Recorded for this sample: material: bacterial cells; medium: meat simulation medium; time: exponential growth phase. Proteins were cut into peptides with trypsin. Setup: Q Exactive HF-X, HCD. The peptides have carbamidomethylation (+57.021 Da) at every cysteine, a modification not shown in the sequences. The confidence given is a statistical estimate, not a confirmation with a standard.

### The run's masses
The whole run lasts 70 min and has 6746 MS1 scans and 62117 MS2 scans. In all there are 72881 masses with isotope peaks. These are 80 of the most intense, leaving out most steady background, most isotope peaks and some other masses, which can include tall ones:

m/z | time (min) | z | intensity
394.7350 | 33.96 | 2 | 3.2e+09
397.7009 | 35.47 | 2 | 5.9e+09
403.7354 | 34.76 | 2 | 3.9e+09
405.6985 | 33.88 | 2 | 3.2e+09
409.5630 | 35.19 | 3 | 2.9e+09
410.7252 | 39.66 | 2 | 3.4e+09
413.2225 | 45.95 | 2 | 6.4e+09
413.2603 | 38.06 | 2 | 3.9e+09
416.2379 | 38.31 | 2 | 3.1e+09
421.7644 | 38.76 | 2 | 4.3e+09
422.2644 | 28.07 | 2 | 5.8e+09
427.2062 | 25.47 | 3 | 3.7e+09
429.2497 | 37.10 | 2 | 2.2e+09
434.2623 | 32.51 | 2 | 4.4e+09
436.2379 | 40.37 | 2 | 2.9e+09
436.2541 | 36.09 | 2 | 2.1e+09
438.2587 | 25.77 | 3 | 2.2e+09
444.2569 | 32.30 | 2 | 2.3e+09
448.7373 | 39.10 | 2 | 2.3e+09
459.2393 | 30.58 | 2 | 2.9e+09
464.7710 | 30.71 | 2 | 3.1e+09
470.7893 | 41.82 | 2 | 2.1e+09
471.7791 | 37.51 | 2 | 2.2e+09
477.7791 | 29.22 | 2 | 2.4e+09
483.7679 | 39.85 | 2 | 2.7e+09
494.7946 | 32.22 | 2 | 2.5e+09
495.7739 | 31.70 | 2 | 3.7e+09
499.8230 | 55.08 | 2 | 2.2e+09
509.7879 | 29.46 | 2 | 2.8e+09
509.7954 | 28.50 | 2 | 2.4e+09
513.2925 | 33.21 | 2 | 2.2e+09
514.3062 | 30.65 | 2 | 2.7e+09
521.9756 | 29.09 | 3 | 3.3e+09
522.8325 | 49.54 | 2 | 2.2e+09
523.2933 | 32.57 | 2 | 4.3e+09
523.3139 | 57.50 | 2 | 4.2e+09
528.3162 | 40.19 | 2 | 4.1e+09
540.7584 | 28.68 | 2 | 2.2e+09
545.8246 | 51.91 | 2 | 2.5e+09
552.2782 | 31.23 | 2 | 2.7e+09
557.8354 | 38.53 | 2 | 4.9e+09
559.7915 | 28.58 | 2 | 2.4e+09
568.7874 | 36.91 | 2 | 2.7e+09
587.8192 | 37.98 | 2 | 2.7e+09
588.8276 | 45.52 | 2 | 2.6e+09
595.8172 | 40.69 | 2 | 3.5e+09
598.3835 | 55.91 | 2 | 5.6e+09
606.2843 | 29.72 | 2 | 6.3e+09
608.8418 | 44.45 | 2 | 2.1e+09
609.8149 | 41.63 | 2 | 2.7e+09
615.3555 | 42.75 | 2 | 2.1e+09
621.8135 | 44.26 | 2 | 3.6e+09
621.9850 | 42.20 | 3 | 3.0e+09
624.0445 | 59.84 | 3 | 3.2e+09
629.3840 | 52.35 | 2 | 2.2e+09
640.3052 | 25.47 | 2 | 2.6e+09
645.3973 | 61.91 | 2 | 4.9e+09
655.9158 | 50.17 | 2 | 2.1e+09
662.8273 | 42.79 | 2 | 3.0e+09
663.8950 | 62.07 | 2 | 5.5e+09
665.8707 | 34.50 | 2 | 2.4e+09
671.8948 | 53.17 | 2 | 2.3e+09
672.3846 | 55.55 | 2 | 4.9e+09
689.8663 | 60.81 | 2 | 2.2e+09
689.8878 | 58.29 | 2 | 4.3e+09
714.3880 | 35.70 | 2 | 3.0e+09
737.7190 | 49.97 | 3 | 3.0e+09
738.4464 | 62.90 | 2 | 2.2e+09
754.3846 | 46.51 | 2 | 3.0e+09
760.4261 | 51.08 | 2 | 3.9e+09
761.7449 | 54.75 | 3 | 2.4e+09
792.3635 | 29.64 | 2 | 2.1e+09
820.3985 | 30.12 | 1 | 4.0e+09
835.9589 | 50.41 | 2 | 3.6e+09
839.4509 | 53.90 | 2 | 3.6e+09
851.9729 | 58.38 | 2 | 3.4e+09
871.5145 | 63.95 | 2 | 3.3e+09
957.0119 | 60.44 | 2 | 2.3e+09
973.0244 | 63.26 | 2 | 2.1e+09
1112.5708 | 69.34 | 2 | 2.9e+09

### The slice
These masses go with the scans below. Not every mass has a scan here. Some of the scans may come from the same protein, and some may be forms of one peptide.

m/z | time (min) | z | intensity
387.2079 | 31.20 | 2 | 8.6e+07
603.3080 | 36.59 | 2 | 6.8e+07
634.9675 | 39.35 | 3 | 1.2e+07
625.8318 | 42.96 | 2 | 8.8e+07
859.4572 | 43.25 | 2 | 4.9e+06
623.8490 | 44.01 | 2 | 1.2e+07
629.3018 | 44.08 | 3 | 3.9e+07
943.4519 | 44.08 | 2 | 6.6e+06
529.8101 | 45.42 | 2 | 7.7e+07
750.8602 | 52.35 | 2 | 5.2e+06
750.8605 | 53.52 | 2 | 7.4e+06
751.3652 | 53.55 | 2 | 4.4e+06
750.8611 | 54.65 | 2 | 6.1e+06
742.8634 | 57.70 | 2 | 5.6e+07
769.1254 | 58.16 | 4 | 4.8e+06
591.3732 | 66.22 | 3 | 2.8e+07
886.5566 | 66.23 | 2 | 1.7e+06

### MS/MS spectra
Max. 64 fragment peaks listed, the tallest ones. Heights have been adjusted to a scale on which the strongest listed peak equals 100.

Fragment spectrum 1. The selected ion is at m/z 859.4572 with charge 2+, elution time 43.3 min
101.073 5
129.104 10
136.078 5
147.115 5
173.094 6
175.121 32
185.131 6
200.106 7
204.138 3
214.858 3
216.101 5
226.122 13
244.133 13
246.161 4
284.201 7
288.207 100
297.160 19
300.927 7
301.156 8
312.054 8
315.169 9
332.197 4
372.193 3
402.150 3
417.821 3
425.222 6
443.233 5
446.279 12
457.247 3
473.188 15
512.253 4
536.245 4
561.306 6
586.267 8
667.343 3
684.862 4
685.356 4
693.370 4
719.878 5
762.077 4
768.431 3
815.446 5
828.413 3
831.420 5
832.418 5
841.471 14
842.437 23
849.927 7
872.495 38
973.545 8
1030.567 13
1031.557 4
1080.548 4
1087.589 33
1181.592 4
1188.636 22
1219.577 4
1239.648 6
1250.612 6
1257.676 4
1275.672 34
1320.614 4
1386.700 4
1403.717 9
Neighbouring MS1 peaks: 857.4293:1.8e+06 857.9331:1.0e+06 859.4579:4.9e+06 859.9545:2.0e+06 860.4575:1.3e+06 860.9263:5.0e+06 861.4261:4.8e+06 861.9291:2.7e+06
Likeliest peptide: AATAQSTGGTPTLDSLAR [high]
Source protein: ATP-dependent Clp protease ATP-binding subunit ClpC (CKN69_07435, A0A2R7ZQK6)
Peak annotations: [(101.07, "Q immonium"), (173.09, "internal-AT"), (175.12, "y1"), (185.13, "internal-LA"), (200.11, "internal-AQ"), (216.10, "internal-QS"), (226.12, "b3-18"), (244.13, "b3"), (246.16, "y2"), (297.16, "b4-18"), (301.16, "internal-TAQ"), (315.17, "b4"), (372.19, "internal-ATAQ"), (425.22, "b5-18"), (443.23, "b5"), (446.28, "y4"), (512.25, "b6-18"), (561.31, "y5"), (693.37, "y14-18(2+)"), (872.50, "y8"), (973.55, "y9"), (1030.57, "y10"), (1087.59, "y11"), (1188.64, "y12"), (1275.67, "y13"), (1386.70, "y14-17"), (1403.72, "y14")]

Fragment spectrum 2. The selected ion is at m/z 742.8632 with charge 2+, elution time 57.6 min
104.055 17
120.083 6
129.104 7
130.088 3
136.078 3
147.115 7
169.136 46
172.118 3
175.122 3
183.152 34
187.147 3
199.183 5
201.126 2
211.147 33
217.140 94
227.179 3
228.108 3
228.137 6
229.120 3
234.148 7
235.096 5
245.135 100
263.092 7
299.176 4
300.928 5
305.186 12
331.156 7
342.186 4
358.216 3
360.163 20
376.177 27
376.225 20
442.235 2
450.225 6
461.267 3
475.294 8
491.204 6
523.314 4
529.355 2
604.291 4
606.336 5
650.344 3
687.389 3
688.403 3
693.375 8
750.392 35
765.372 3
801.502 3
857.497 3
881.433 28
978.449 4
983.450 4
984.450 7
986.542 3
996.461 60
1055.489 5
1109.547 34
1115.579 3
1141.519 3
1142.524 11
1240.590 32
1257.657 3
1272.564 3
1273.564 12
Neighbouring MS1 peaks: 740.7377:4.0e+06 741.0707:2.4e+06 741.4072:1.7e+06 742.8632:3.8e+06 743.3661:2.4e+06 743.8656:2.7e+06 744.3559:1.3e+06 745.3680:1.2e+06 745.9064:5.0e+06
Likeliest peptide: LMMLDMGSMVAGTK [very high]
Source protein: ATP-dependent Clp protease ATP-binding subunit ClpC (CKN69_07435, A0A2R7ZQK6)
Peak annotations: [(104.06, "M immonium"), (129.10, "y1-18"), (130.09, "y1-17"), (147.12, "y1"), (201.13, "internal-LD-28"), (217.14, "a2"), (228.14, "internal-VAG"), (229.12, "internal-LD"), (235.10, "internal-MM-28"), (245.14, "b2"), (263.09, "internal-MM"), (305.19, "y3"), (358.22, "y4-18"), (360.16, "internal-MLD"), (376.18, "b3"), (376.23, "y4"), (475.29, "y5"), (491.20, "internal-MMLD"), (604.29, "b5"), (606.34, "y6"), (693.38, "y7"), (750.39, "y8"), (881.43, "y9"), (978.45, "y10-18"), (996.46, "y10"), (1109.55, "y11"), (1240.59, "y12")]

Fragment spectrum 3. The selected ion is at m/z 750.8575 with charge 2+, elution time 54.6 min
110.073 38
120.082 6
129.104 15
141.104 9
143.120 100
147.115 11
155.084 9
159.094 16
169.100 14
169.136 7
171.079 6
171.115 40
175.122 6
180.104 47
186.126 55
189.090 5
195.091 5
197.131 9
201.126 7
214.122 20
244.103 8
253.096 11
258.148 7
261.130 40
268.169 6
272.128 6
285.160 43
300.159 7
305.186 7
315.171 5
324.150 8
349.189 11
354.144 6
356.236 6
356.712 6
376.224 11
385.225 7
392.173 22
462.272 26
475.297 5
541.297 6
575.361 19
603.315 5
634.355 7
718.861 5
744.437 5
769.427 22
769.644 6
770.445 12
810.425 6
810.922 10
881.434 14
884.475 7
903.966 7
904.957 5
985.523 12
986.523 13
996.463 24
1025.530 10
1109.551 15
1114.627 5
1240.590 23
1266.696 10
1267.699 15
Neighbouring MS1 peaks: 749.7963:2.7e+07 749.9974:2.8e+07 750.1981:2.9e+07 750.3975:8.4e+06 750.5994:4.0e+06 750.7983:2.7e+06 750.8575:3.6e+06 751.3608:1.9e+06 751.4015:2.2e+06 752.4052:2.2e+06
Against scan 2, the neutral mass is about 15.99 Da heavier. The peaks in common include that scan's y1, y3, y4, y5, y9, y10, y11 and y12. Moved by the same mass: that scan's b2 to 261.13, b3 to 392.17.
Likeliest peptide: LM(+15.99)MLDMGSMVAGTK [very high]
Source protein: ATP-dependent Clp protease ATP-binding subunit ClpC (CKN69_07435, A0A2R7ZQK6)
Peak annotations: [(129.10, "y1-18"), (147.12, "y1"), (197.13, "b2-64"), (261.13, "b2"), (305.19, "y3"), (376.22, "y4"), (392.17, "b3"), (475.30, "y5"), (718.86, "parent-64(2+)"), (881.43, "y9"), (996.46, "y10"), (1109.55, "y11"), (1240.59, "y12")]

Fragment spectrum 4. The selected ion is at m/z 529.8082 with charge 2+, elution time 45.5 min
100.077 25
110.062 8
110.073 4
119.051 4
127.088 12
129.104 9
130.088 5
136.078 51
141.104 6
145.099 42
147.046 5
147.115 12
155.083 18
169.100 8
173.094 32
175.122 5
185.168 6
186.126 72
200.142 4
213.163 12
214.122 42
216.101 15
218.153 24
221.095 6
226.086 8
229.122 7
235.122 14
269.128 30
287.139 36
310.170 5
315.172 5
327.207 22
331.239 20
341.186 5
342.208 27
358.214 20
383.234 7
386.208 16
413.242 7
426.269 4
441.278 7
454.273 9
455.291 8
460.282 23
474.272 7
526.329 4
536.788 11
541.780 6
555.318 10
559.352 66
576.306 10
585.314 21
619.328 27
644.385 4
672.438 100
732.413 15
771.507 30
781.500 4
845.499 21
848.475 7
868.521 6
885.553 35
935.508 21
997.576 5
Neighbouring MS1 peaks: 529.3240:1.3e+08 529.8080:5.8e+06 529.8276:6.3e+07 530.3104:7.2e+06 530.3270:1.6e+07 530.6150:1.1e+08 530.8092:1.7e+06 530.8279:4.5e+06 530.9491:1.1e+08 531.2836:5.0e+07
Likeliest peptide: NVILPYSPR [low]
Source protein: ATP-dependent Clp protease ATP-binding subunit ClpC (CKN69_07435, A0A2R7ZQK6), if the peptide is right
Peak annotations: [(136.08, "Y immonium"), (175.12, "y1"), (186.13, "a2"), (214.12, "b2"), (310.17, "y5(2+)"), (327.21, "b3"), (619.33, "y5"), (732.41, "y6"), (845.50, "y7")]
Another precursor seems to contribute: ATNVIVEIAK, charge 2, m/z 529.32; its peaks: y1 147.12, b2 173.09, y2 218.15, b3 287.14, y3 331.24, b4 386.21, y4 460.28, y5 559.35, y6 672.44, y7 771.51, y8 885.55

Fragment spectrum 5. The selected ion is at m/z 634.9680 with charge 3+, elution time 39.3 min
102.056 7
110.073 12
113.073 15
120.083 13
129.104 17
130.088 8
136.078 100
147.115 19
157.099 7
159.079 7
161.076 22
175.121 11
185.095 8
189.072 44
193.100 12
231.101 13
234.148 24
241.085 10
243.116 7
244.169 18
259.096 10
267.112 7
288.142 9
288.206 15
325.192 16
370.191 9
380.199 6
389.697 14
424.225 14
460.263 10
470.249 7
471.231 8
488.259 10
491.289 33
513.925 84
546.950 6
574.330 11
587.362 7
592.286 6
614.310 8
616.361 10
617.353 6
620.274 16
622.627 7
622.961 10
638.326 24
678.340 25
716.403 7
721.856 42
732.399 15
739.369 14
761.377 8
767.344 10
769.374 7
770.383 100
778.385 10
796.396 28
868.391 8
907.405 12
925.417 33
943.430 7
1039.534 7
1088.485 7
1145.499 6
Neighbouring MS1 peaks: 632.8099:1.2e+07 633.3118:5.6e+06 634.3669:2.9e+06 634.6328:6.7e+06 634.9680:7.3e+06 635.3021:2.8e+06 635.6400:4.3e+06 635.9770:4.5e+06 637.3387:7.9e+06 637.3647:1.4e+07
Likeliest peptide: EEIEHFTGYGTM(+15.99)GSISK isolated at M+1 [very high]
Source protein: ATP-dependent Clp protease ATP-binding subunit ClpC (CKN69_07435, A0A2R7ZQK6)
Peak annotations: [(102.06, "a1"), (110.07, "H immonium"), (120.08, "F immonium"), (129.10, "y1-18"), (130.09, "y1-17"), (136.08, "Y immonium"), (147.12, "y1"), (159.08, "internal-TG"), (231.10, "a2"), (234.15, "y2"), (241.09, "b2-18"), (259.10, "b2"), (267.11, "internal-EH"), (370.19, "y7(2+)"), (380.20, "internal-IEH"), (389.70, "y8-18(2+)"), (471.23, "y9-18(2+)"), (491.29, "y5"), (574.33, "y6-64"), (620.27, "b5-18"), (638.33, "y6"), (732.40, "y8-64"), (739.37, "y7"), (767.34, "b6-18"), (778.39, "y8-18"), (796.40, "y8"), (868.39, "b7-18"), (925.42, "b8-18"), (943.43, "b8"), (1088.49, "b9-18"), (1145.50, "b10-18")]

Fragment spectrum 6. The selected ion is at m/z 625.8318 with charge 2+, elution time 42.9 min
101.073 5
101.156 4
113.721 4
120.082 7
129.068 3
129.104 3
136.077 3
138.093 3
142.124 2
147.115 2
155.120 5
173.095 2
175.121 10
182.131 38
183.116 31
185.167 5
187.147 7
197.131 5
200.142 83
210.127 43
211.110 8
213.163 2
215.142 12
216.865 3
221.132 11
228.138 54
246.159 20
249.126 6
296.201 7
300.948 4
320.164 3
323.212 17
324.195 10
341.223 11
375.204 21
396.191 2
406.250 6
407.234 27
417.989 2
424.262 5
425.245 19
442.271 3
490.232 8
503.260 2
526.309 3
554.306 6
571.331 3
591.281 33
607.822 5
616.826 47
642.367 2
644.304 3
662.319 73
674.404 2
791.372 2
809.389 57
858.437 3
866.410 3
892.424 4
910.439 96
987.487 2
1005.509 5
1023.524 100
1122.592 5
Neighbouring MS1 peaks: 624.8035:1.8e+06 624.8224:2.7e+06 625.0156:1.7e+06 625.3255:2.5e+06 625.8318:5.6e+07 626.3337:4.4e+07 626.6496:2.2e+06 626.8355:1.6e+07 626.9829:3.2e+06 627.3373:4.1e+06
Likeliest peptide: QVITFATDEAR [very high]
Source protein: ATP-dependent Clp protease ATP-binding subunit ClpC (CKN69_07435, A0A2R7ZQK6)
Peak annotations: [(101.07, "a1"), (120.08, "F immonium"), (173.10, "internal-AT"), (175.12, "y1"), (185.17, "internal-VI-28"), (187.15, "internal-IT-28"), (197.13, "internal-IT-18"), (200.14, "a2"), (210.13, "b2-18"), (211.11, "b2-17"), (213.16, "internal-VI"), (215.14, "internal-IT"), (221.13, "internal-TF-28"), (228.14, "b2"), (246.16, "y2"), (249.13, "internal-TF"), (320.16, "internal-TFA"), (323.21, "b3-18"), (324.20, "b3-17"), (341.22, "b3"), (375.20, "y3"), (396.19, "y7-18(2+)"), (424.26, "b4-18"), (425.25, "b4-17"), (442.27, "b4"), (490.23, "y4"), (503.26, "y9-18(2+)"), (571.33, "b5-18"), (591.28, "y5"), (616.83, "parent-18(2+)"), (642.37, "b6-18"), (644.30, "y6-18"), (662.32, "y6"), (791.37, "y7-18"), (809.39, "y7"), (892.42, "y8-18"), (910.44, "y8"), (987.49, "b9-18"), (1005.51, "b9"), (1023.52, "y9"), (1122.59, "y10")]

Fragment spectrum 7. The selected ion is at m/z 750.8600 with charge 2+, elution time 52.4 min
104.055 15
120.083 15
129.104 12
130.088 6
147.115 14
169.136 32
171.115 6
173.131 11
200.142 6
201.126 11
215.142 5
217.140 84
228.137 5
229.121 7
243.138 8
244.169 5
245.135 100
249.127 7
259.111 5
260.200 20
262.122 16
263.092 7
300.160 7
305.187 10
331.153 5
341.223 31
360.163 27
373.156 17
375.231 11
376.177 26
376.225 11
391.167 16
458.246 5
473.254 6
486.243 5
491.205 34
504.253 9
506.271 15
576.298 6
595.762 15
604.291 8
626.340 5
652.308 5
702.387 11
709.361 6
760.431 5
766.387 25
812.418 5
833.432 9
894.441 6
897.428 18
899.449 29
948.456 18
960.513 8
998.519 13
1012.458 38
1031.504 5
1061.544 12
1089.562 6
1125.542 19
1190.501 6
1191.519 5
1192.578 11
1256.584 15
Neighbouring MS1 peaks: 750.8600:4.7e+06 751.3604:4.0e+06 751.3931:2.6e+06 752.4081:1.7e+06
The same precursor as scan 3, but 2 min earlier. A modification may sit on another residue here, which would move the fragments between the two sites. Shared peaks include scan 3's y1, y3 and y4.
Likeliest peptide: LMMLDMGSM(+15.99)VAGTK [very high]
Source protein: ATP-dependent Clp protease ATP-binding subunit ClpC (CKN69_07435, A0A2R7ZQK6)
Peak annotations: [(104.06, "M immonium"), (129.10, "y1-18"), (130.09, "y1-17"), (147.12, "y1"), (171.12, "internal-VA"), (201.13, "internal-LD-28"), (217.14, "a2"), (228.14, "internal-VAG"), (229.12, "internal-LD"), (245.14, "b2"), (263.09, "internal-MM"), (305.19, "y3"), (360.16, "internal-MLD"), (376.18, "b3"), (376.23, "y4"), (491.21, "internal-MMLD"), (576.30, "a5"), (604.29, "b5"), (702.39, "y8-64"), (709.36, "y7"), (766.39, "y8"), (833.43, "y9-64"), (897.43, "y9"), (948.46, "y10-64"), (1012.46, "y10"), (1061.54, "y11-64"), (1125.54, "y11"), (1192.58, "y12-64"), (1256.58, "y12")]
Another precursor seems to contribute: EFNLVSWNGNPPK, charge 2, m/z 751.38; its peaks: y2 244.17, y3 341.22, b3 391.17, b4 504.25, y7 812.42, y8 899.45, y9 998.52

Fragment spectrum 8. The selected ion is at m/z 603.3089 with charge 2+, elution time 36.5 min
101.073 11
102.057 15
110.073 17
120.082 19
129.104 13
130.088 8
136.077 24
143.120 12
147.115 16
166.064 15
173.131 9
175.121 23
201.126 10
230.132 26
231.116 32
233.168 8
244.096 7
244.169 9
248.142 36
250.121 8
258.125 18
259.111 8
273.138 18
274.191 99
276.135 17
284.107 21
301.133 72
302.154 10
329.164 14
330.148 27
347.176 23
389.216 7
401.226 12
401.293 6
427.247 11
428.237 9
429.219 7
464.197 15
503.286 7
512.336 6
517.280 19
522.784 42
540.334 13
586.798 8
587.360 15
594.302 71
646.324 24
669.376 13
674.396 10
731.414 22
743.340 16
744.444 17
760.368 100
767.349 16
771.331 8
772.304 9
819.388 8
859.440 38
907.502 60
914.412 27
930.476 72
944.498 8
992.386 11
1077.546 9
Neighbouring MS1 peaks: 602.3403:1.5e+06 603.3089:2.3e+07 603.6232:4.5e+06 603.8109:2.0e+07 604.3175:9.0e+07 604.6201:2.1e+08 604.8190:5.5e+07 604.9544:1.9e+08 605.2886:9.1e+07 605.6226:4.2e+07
Likeliest peptide: QFAVNEQDVR [very high]
Source protein: ATP-dependent Clp protease ATP-binding subunit ClpC (CKN69_07435, A0A2R7ZQK6)
Peak annotations: [(101.07, "a1"), (102.06, "E immonium"), (120.08, "F immonium"), (175.12, "y1"), (244.10, "internal-NE"), (248.14, "a2"), (258.13, "b2-18"), (259.11, "b2-17"), (274.19, "y2"), (276.14, "b2"), (329.16, "b3-18"), (330.15, "b3-17"), (347.18, "b3"), (389.22, "y3"), (428.24, "b4-18"), (429.22, "b4-17"), (517.28, "y4"), (594.30, "parent-18(2+)"), (646.32, "y5"), (743.34, "y6-17"), (760.37, "y6"), (859.44, "y7"), (914.41, "b8-18"), (930.48, "y8"), (1077.55, "y9")]

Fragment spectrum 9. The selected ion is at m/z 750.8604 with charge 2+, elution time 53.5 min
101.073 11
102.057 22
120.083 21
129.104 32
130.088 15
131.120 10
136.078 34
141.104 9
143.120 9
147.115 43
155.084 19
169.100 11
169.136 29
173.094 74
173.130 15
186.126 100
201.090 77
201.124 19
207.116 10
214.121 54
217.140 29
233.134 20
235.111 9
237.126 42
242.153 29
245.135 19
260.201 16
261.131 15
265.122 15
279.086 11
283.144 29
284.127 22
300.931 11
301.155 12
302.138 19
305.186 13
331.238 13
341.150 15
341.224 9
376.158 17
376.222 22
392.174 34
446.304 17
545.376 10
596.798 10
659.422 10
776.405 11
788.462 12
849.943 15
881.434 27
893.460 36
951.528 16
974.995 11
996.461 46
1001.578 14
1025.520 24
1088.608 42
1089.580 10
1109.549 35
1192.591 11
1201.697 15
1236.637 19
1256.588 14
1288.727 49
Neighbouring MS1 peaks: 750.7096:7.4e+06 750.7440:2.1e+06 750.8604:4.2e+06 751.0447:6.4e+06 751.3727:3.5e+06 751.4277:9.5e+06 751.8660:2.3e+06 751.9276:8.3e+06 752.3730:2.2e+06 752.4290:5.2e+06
The same precursor as scan 7. A modification may sit on another residue here, which would move the fragments between the two sites. The peaks in common include that scan's b2, y1, y3, y4 and y12.
Likeliest peptide: LMM(+15.99)LDMGSMVAGTK [high]
Source protein: ATP-dependent Clp protease ATP-binding subunit ClpC (CKN69_07435, A0A2R7ZQK6)
Peak annotations: [(129.10, "y1-18"), (130.09, "y1-17"), (147.12, "y1"), (217.14, "a2"), (245.14, "b2"), (305.19, "y3"), (376.22, "y4"), (392.17, "b3"), (881.43, "y9"), (996.46, "y10"), (1109.55, "y11"), (1192.59, "y12-64"), (1256.59, "y12")]
Another precursor seems to contribute: NVSLSNDNIVSLVK, charge 2, m/z 751.42; its peaks: b2 214.12, b3 301.16, y4 446.30, y5 545.38, y9 1001.58, y10 1088.61, y11 1201.70, y12 1288.73

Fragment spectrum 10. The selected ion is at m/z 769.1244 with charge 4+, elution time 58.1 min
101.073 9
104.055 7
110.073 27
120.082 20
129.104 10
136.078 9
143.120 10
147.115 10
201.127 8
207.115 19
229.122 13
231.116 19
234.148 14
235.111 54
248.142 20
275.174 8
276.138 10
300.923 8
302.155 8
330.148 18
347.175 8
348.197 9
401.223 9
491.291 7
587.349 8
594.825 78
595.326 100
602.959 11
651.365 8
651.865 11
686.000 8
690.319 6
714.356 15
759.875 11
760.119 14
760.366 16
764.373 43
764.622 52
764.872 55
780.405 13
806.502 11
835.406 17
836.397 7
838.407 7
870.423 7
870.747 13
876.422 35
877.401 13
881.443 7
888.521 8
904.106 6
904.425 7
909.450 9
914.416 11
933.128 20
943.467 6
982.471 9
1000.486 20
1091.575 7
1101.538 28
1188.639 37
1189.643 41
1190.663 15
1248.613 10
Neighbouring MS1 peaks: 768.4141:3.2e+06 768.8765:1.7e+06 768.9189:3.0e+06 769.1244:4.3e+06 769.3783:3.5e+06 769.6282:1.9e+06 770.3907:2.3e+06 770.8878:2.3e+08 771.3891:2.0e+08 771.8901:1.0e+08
Likeliest peptide: QFAVNEQDVREEIEHFTGYGTMGSISK isolated at M+1 [moderate]; or QFAVN(+0.98)EQDVREEIEHFTGYGTMGSISK [very low]
Either deamidation, or the instrument picked a heavier isotope.
Source protein: ATP-dependent Clp protease ATP-binding subunit ClpC (CKN69_07435, A0A2R7ZQK6)
Peak annotations under the best match: [(101.07, "a1"), (104.06, "M immonium"), (110.07, "H immonium"), (120.08, "F immonium"), (129.10, "y1-18"), (136.08, "Y immonium"), (147.12, "y1"), (234.15, "y2"), (248.14, "a2"), (276.14, "b2"), (330.15, "b3-17"), (347.18, "b3"), (491.29, "y5"), (714.36, "y19(3+)"), (764.37, "parent-18(4+)"), (764.62, "parent-17(4+)"), (764.87, "parent-17(4+) iso1"), (780.41, "y8"), (835.41, "b14-18(2+)"), (838.41, "y22(3+)"), (870.42, "y16-17(2+)"), (876.42, "y23(3+)"), (904.43, "b15-17(2+)"), (909.45, "y24(3+)"), (914.42, "b8-18"), (933.13, "y25(3+)"), (943.47, "y9"), (982.47, "y10-18"), (1000.49, "y10"), (1101.54, "y11"), (1248.61, "y12")]

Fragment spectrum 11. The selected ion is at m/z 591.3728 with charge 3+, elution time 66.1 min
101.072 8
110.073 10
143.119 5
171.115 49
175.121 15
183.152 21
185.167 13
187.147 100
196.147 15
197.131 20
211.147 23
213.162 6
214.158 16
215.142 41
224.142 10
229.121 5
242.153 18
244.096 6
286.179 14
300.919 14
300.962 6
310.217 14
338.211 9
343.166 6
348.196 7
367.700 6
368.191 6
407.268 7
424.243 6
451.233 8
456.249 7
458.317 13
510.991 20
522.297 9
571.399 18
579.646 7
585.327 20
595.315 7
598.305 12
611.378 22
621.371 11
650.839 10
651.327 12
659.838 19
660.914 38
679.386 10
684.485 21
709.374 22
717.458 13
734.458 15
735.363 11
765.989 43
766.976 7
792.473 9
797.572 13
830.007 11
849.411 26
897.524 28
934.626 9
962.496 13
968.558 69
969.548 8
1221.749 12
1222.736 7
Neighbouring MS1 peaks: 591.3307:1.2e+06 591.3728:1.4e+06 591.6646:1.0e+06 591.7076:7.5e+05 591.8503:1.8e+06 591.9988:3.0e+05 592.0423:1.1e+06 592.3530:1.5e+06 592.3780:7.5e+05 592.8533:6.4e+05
Likeliest peptide: LGAPLVGTEHLLLGLLR [very high]
Source protein: ATP-dependent Clp protease ATP-binding subunit ClpC (CKN69_07435, A0A2R7ZQK6)
Peak annotations: [(110.07, "H immonium"), (143.12, "a2"), (171.12, "b2"), (175.12, "y1"), (214.16, "a3"), (224.14, "b3-18"), (242.15, "b3"), (310.22, "internal-PLV"), (458.32, "y4"), (510.99, "y14(3+)"), (571.40, "y5"), (611.38, "y11(2+)"), (660.91, "y12(2+)"), (684.49, "y6"), (717.46, "y13(2+)"), (765.99, "y14(2+)"), (797.57, "y7"), (830.01, "y16(2+)"), (934.63, "y8"), (1221.75, "y11")]
Another precursor seems to contribute: TLAYLVDLFK, charge 2, m/z 591.85; its peaks: b2 215.14, b3 286.18, y3 407.27, y4 522.30, y5 621.37, y6 734.46, y7 897.52, y8 968.56

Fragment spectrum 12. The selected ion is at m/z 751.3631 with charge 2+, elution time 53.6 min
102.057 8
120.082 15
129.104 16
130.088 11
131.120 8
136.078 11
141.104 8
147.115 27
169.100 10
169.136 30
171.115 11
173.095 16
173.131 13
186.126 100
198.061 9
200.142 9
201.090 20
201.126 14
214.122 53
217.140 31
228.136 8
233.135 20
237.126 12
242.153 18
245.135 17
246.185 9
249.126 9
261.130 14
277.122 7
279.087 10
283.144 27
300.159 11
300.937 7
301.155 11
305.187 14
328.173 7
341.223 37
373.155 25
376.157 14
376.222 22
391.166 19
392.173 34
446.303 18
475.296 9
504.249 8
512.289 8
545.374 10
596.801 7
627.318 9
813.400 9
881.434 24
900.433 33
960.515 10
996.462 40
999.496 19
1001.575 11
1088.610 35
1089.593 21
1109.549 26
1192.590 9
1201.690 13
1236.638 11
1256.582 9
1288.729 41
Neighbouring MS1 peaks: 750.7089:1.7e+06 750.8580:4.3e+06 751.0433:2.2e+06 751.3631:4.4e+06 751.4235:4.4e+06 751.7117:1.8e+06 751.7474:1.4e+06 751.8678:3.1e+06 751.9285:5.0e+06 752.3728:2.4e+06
Likeliest peptide: LMM(+15.99)LDMGSMVAGTK isolated at M+1 [high]
Source protein: ATP-dependent Clp protease ATP-binding subunit ClpC (CKN69_07435, A0A2R7ZQK6)
Peak annotations: [(129.10, "y1-18"), (130.09, "y1-17"), (147.12, "y1"), (217.14, "a2"), (228.14, "internal-VAG"), (245.14, "b2"), (305.19, "y3"), (328.17, "b3-64"), (376.16, "internal-M(+15.99)LD"), (376.22, "y4"), (392.17, "b3"), (475.30, "y5"), (881.43, "y9"), (996.46, "y10"), (1109.55, "y11"), (1192.59, "y12-64"), (1256.58, "y12")]

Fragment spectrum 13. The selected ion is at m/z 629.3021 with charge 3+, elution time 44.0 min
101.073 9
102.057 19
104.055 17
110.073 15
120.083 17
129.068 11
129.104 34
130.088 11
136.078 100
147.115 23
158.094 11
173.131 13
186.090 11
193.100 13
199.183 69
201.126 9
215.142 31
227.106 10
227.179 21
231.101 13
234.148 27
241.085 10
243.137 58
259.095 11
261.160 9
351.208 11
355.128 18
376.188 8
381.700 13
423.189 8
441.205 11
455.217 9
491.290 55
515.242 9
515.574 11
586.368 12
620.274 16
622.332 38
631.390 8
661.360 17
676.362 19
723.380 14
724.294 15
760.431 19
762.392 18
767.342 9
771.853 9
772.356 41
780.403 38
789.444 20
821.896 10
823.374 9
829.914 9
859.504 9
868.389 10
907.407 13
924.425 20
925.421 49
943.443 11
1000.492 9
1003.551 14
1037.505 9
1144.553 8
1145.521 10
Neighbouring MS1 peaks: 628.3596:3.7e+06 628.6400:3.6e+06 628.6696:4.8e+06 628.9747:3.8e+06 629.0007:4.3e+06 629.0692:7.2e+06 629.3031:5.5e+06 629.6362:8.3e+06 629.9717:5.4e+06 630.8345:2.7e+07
Likeliest peptide: EEIEHFTGYGTMGSISK [very high]
Source protein: ATP-dependent Clp protease ATP-binding subunit ClpC (CKN69_07435, A0A2R7ZQK6)
Peak annotations: [(102.06, "a1"), (104.06, "M immonium"), (110.07, "H immonium"), (120.08, "F immonium"), (129.10, "y1-18"), (130.09, "y1-17"), (136.08, "Y immonium"), (147.12, "y1"), (173.13, "internal-SI-28"), (201.13, "internal-SI"), (215.14, "internal-EI-28"), (231.10, "a2"), (234.15, "y2"), (241.09, "b2-18"), (243.14, "internal-EI"), (259.10, "b2"), (381.70, "y8-18(2+)"), (491.29, "y5"), (620.27, "b5-18"), (622.33, "y6"), (723.38, "y7"), (762.39, "y8-18"), (767.34, "b6-18"), (780.40, "y8"), (868.39, "b7-18"), (925.42, "b8-18"), (943.44, "parent(2+)"), (1000.49, "y10")]

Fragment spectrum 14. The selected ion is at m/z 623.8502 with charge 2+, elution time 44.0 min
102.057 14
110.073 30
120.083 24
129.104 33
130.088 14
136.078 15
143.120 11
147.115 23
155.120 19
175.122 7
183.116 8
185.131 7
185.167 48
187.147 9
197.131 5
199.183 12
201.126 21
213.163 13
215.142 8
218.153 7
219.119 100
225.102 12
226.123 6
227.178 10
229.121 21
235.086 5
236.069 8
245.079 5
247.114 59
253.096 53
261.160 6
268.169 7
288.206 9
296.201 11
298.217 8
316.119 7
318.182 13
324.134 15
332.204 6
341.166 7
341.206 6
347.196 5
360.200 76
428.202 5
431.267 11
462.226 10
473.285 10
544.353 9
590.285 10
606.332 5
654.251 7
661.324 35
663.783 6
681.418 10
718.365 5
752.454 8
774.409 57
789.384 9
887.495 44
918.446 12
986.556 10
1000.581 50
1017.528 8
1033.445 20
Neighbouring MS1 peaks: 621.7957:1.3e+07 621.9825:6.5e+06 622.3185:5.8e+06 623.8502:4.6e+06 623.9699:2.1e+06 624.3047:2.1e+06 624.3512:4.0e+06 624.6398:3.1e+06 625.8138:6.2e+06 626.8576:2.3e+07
Likeliest peptide: M(+15.99)VLILAQDEAK [very high]
Source protein: ATP-dependent Clp protease ATP-binding subunit ClpC (CKN69_07435, A0A2R7ZQK6)
Peak annotations: [(102.06, "E immonium"), (129.10, "y1-18"), (130.09, "y1-17"), (147.12, "y1"), (183.12, "b2-64"), (185.13, "internal-LA"), (185.17, "internal-VL-28"), (199.18, "internal-LI-28"), (201.13, "y2-17"), (213.16, "internal-VL"), (218.15, "y2"), (219.12, "a2"), (227.18, "internal-LI"), (245.08, "internal-DE"), (247.11, "b2"), (296.20, "b3-64"), (298.22, "internal-ILA"), (316.12, "internal-DEA"), (332.20, "a3"), (347.20, "y3"), (360.20, "b3"), (462.23, "y4"), (473.29, "b4"), (590.29, "y5"), (661.32, "y6"), (774.41, "y7"), (887.50, "y8"), (1000.58, "y9")]
Another precursor seems to contribute: DHATNDTESFAHLIGNK, charge 3, m/z 623.97; its peaks: b2 253.10, y2 261.16, y3 318.18, b3 324.13, y4 431.27, y5 544.35, b6 654.25, y7 752.45, y9 986.56

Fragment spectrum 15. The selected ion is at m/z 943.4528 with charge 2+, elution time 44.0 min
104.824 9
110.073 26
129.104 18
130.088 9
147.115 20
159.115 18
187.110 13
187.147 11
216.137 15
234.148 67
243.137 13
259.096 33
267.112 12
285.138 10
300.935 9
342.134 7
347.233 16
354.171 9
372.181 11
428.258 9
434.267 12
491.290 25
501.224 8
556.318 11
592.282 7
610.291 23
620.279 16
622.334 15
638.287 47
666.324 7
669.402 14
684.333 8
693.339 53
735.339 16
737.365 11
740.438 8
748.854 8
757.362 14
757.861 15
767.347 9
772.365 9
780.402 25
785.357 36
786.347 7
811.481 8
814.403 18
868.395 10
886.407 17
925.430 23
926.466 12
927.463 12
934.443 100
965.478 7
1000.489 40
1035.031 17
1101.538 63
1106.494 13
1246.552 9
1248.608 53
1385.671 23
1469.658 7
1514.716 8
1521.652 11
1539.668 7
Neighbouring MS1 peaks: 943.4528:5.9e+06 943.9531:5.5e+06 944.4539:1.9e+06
The same neutral mass as scan 13, in a different charge state and at about the same time. The peaks in common include scan 13's b2, y1, y2, y5, y6, y8 and y10.
Likeliest peptide: EEIEHFTGYGTMGSISK [very high]
Source protein: ATP-dependent Clp protease ATP-binding subunit ClpC (CKN69_07435, A0A2R7ZQK6)
Peak annotations: [(110.07, "H immonium"), (129.10, "y1-18"), (130.09, "y1-17"), (147.12, "y1"), (216.14, "y2-18"), (234.15, "y2"), (243.14, "internal-EI"), (259.10, "b2"), (267.11, "internal-EH"), (285.14, "internal-HF"), (347.23, "y3"), (354.17, "b3-18"), (372.18, "b3"), (434.27, "y4"), (491.29, "y5"), (501.22, "b4"), (610.29, "a5"), (620.28, "b5-18"), (622.33, "y6"), (638.29, "b5"), (684.33, "y13-18(2+)"), (693.34, "y13(2+)"), (748.85, "y14-18(2+)"), (757.36, "a6"), (757.86, "y14(2+)"), (767.35, "b6-18"), (780.40, "y8"), (785.36, "b6"), (814.40, "y15(2+)"), (868.40, "b7-18"), (886.41, "b7"), (934.44, "parent-18(2+)"), (1000.49, "y10"), (1101.54, "y11"), (1106.49, "b9"), (1246.55, "b11-18"), (1248.61, "y12"), (1385.67, "y13"), (1514.72, "y14"), (1521.65, "b14-18"), (1539.67, "b14")]

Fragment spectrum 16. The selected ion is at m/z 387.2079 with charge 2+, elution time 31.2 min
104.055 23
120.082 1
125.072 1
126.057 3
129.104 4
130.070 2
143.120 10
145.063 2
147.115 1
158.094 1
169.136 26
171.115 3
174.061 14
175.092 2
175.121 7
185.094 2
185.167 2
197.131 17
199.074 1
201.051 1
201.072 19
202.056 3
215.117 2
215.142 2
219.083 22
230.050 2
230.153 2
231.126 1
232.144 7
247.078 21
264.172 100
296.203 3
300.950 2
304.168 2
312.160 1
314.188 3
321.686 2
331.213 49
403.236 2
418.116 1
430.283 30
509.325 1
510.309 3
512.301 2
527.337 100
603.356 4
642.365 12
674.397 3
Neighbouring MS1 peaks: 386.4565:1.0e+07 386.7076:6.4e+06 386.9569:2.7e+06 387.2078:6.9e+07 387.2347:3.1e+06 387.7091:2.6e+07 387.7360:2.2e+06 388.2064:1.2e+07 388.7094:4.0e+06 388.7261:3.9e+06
Likeliest peptide: MDPVVGR [very high]
Source protein: ATP-dependent Clp protease ATP-binding subunit ClpC (CKN69_07435, A0A2R7ZQK6)
Peak annotations: [(104.06, "M immonium"), (158.09, "y1-17"), (169.14, "internal-PV-28"), (175.12, "y1"), (197.13, "internal-PV"), (215.12, "y2-17"), (219.08, "a2"), (232.14, "y2"), (247.08, "b2"), (264.17, "y5(2+)"), (296.20, "internal-PVV"), (312.16, "internal-DPV"), (314.19, "y3-17"), (321.69, "y6(2+)"), (331.21, "y3"), (430.28, "y4"), (510.31, "y5-17"), (527.34, "y5"), (642.37, "y6")]

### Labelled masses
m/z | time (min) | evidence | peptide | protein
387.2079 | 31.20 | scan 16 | MDPVVGR | ATP-dependent Clp protease ATP-binding subunit ClpC (A0A2R7ZQK6)
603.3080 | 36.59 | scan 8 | QFAVNEQDVR | ATP-dependent Clp protease ATP-binding subunit ClpC (A0A2R7ZQK6)
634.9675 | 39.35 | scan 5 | EEIEHFTGYGTM(+15.99)GSISK isolated at M+1 | ATP-dependent Clp protease ATP-binding subunit ClpC (A0A2R7ZQK6)
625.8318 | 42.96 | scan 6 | QVITFATDEAR | ATP-dependent Clp protease ATP-binding subunit ClpC (A0A2R7ZQK6)
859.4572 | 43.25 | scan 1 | AATAQSTGGTPTLDSLAR | ATP-dependent Clp protease ATP-binding subunit ClpC (A0A2R7ZQK6)
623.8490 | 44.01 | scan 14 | M(+15.99)VLILAQDEAK | ATP-dependent Clp protease ATP-binding subunit ClpC (A0A2R7ZQK6)
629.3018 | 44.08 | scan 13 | EEIEHFTGYGTMGSISK | ATP-dependent Clp protease ATP-binding subunit ClpC (A0A2R7ZQK6)
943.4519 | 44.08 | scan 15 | EEIEHFTGYGTMGSISK | ATP-dependent Clp protease ATP-binding subunit ClpC (A0A2R7ZQK6)
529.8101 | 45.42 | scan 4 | NVILPYSPR (uncertain) | ATP-dependent Clp protease ATP-binding subunit ClpC (A0A2R7ZQK6), if the peptide is right
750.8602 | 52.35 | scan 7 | LMMLDMGSM(+15.99)VAGTK | ATP-dependent Clp protease ATP-binding subunit ClpC (A0A2R7ZQK6)
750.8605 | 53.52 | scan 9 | LMM(+15.99)LDMGSMVAGTK | ATP-dependent Clp protease ATP-binding subunit ClpC (A0A2R7ZQK6)
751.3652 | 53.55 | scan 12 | LMM(+15.99)LDMGSMVAGTK isolated at M+1 | ATP-dependent Clp protease ATP-binding subunit ClpC (A0A2R7ZQK6)
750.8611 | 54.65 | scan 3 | LM(+15.99)MLDMGSMVAGTK | ATP-dependent Clp protease ATP-binding subunit ClpC (A0A2R7ZQK6)
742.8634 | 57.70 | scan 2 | LMMLDMGSMVAGTK | ATP-dependent Clp protease ATP-binding subunit ClpC (A0A2R7ZQK6)
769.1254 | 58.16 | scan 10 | QFAVNEQDVREEIEHFTGYGTMGSISK isolated at M+1 (uncertain) | ATP-dependent Clp protease ATP-binding subunit ClpC (A0A2R7ZQK6)
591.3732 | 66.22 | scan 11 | LGAPLVGTEHLLLGLLR | ATP-dependent Clp protease ATP-binding subunit ClpC (A0A2R7ZQK6)
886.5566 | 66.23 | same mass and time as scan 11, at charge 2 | LGAPLVGTEHLLLGLLR | ATP-dependent Clp protease ATP-binding subunit ClpC (A0A2R7ZQK6)

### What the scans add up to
- Scans 1, 2, 3, 5, 6, 7, 8, 9, 10, 11, 12, 13, 14, 15 and 16: 9 peptides of ATP-dependent Clp protease ATP-binding subunit ClpC (CKN69_07435, A0A2R7ZQK6). These scans cover residues 11-21, 51-77, 89-99, 101-117, 160-177, 188-194 and 248-261 of its 827 residues. Scan 4 may belong here too.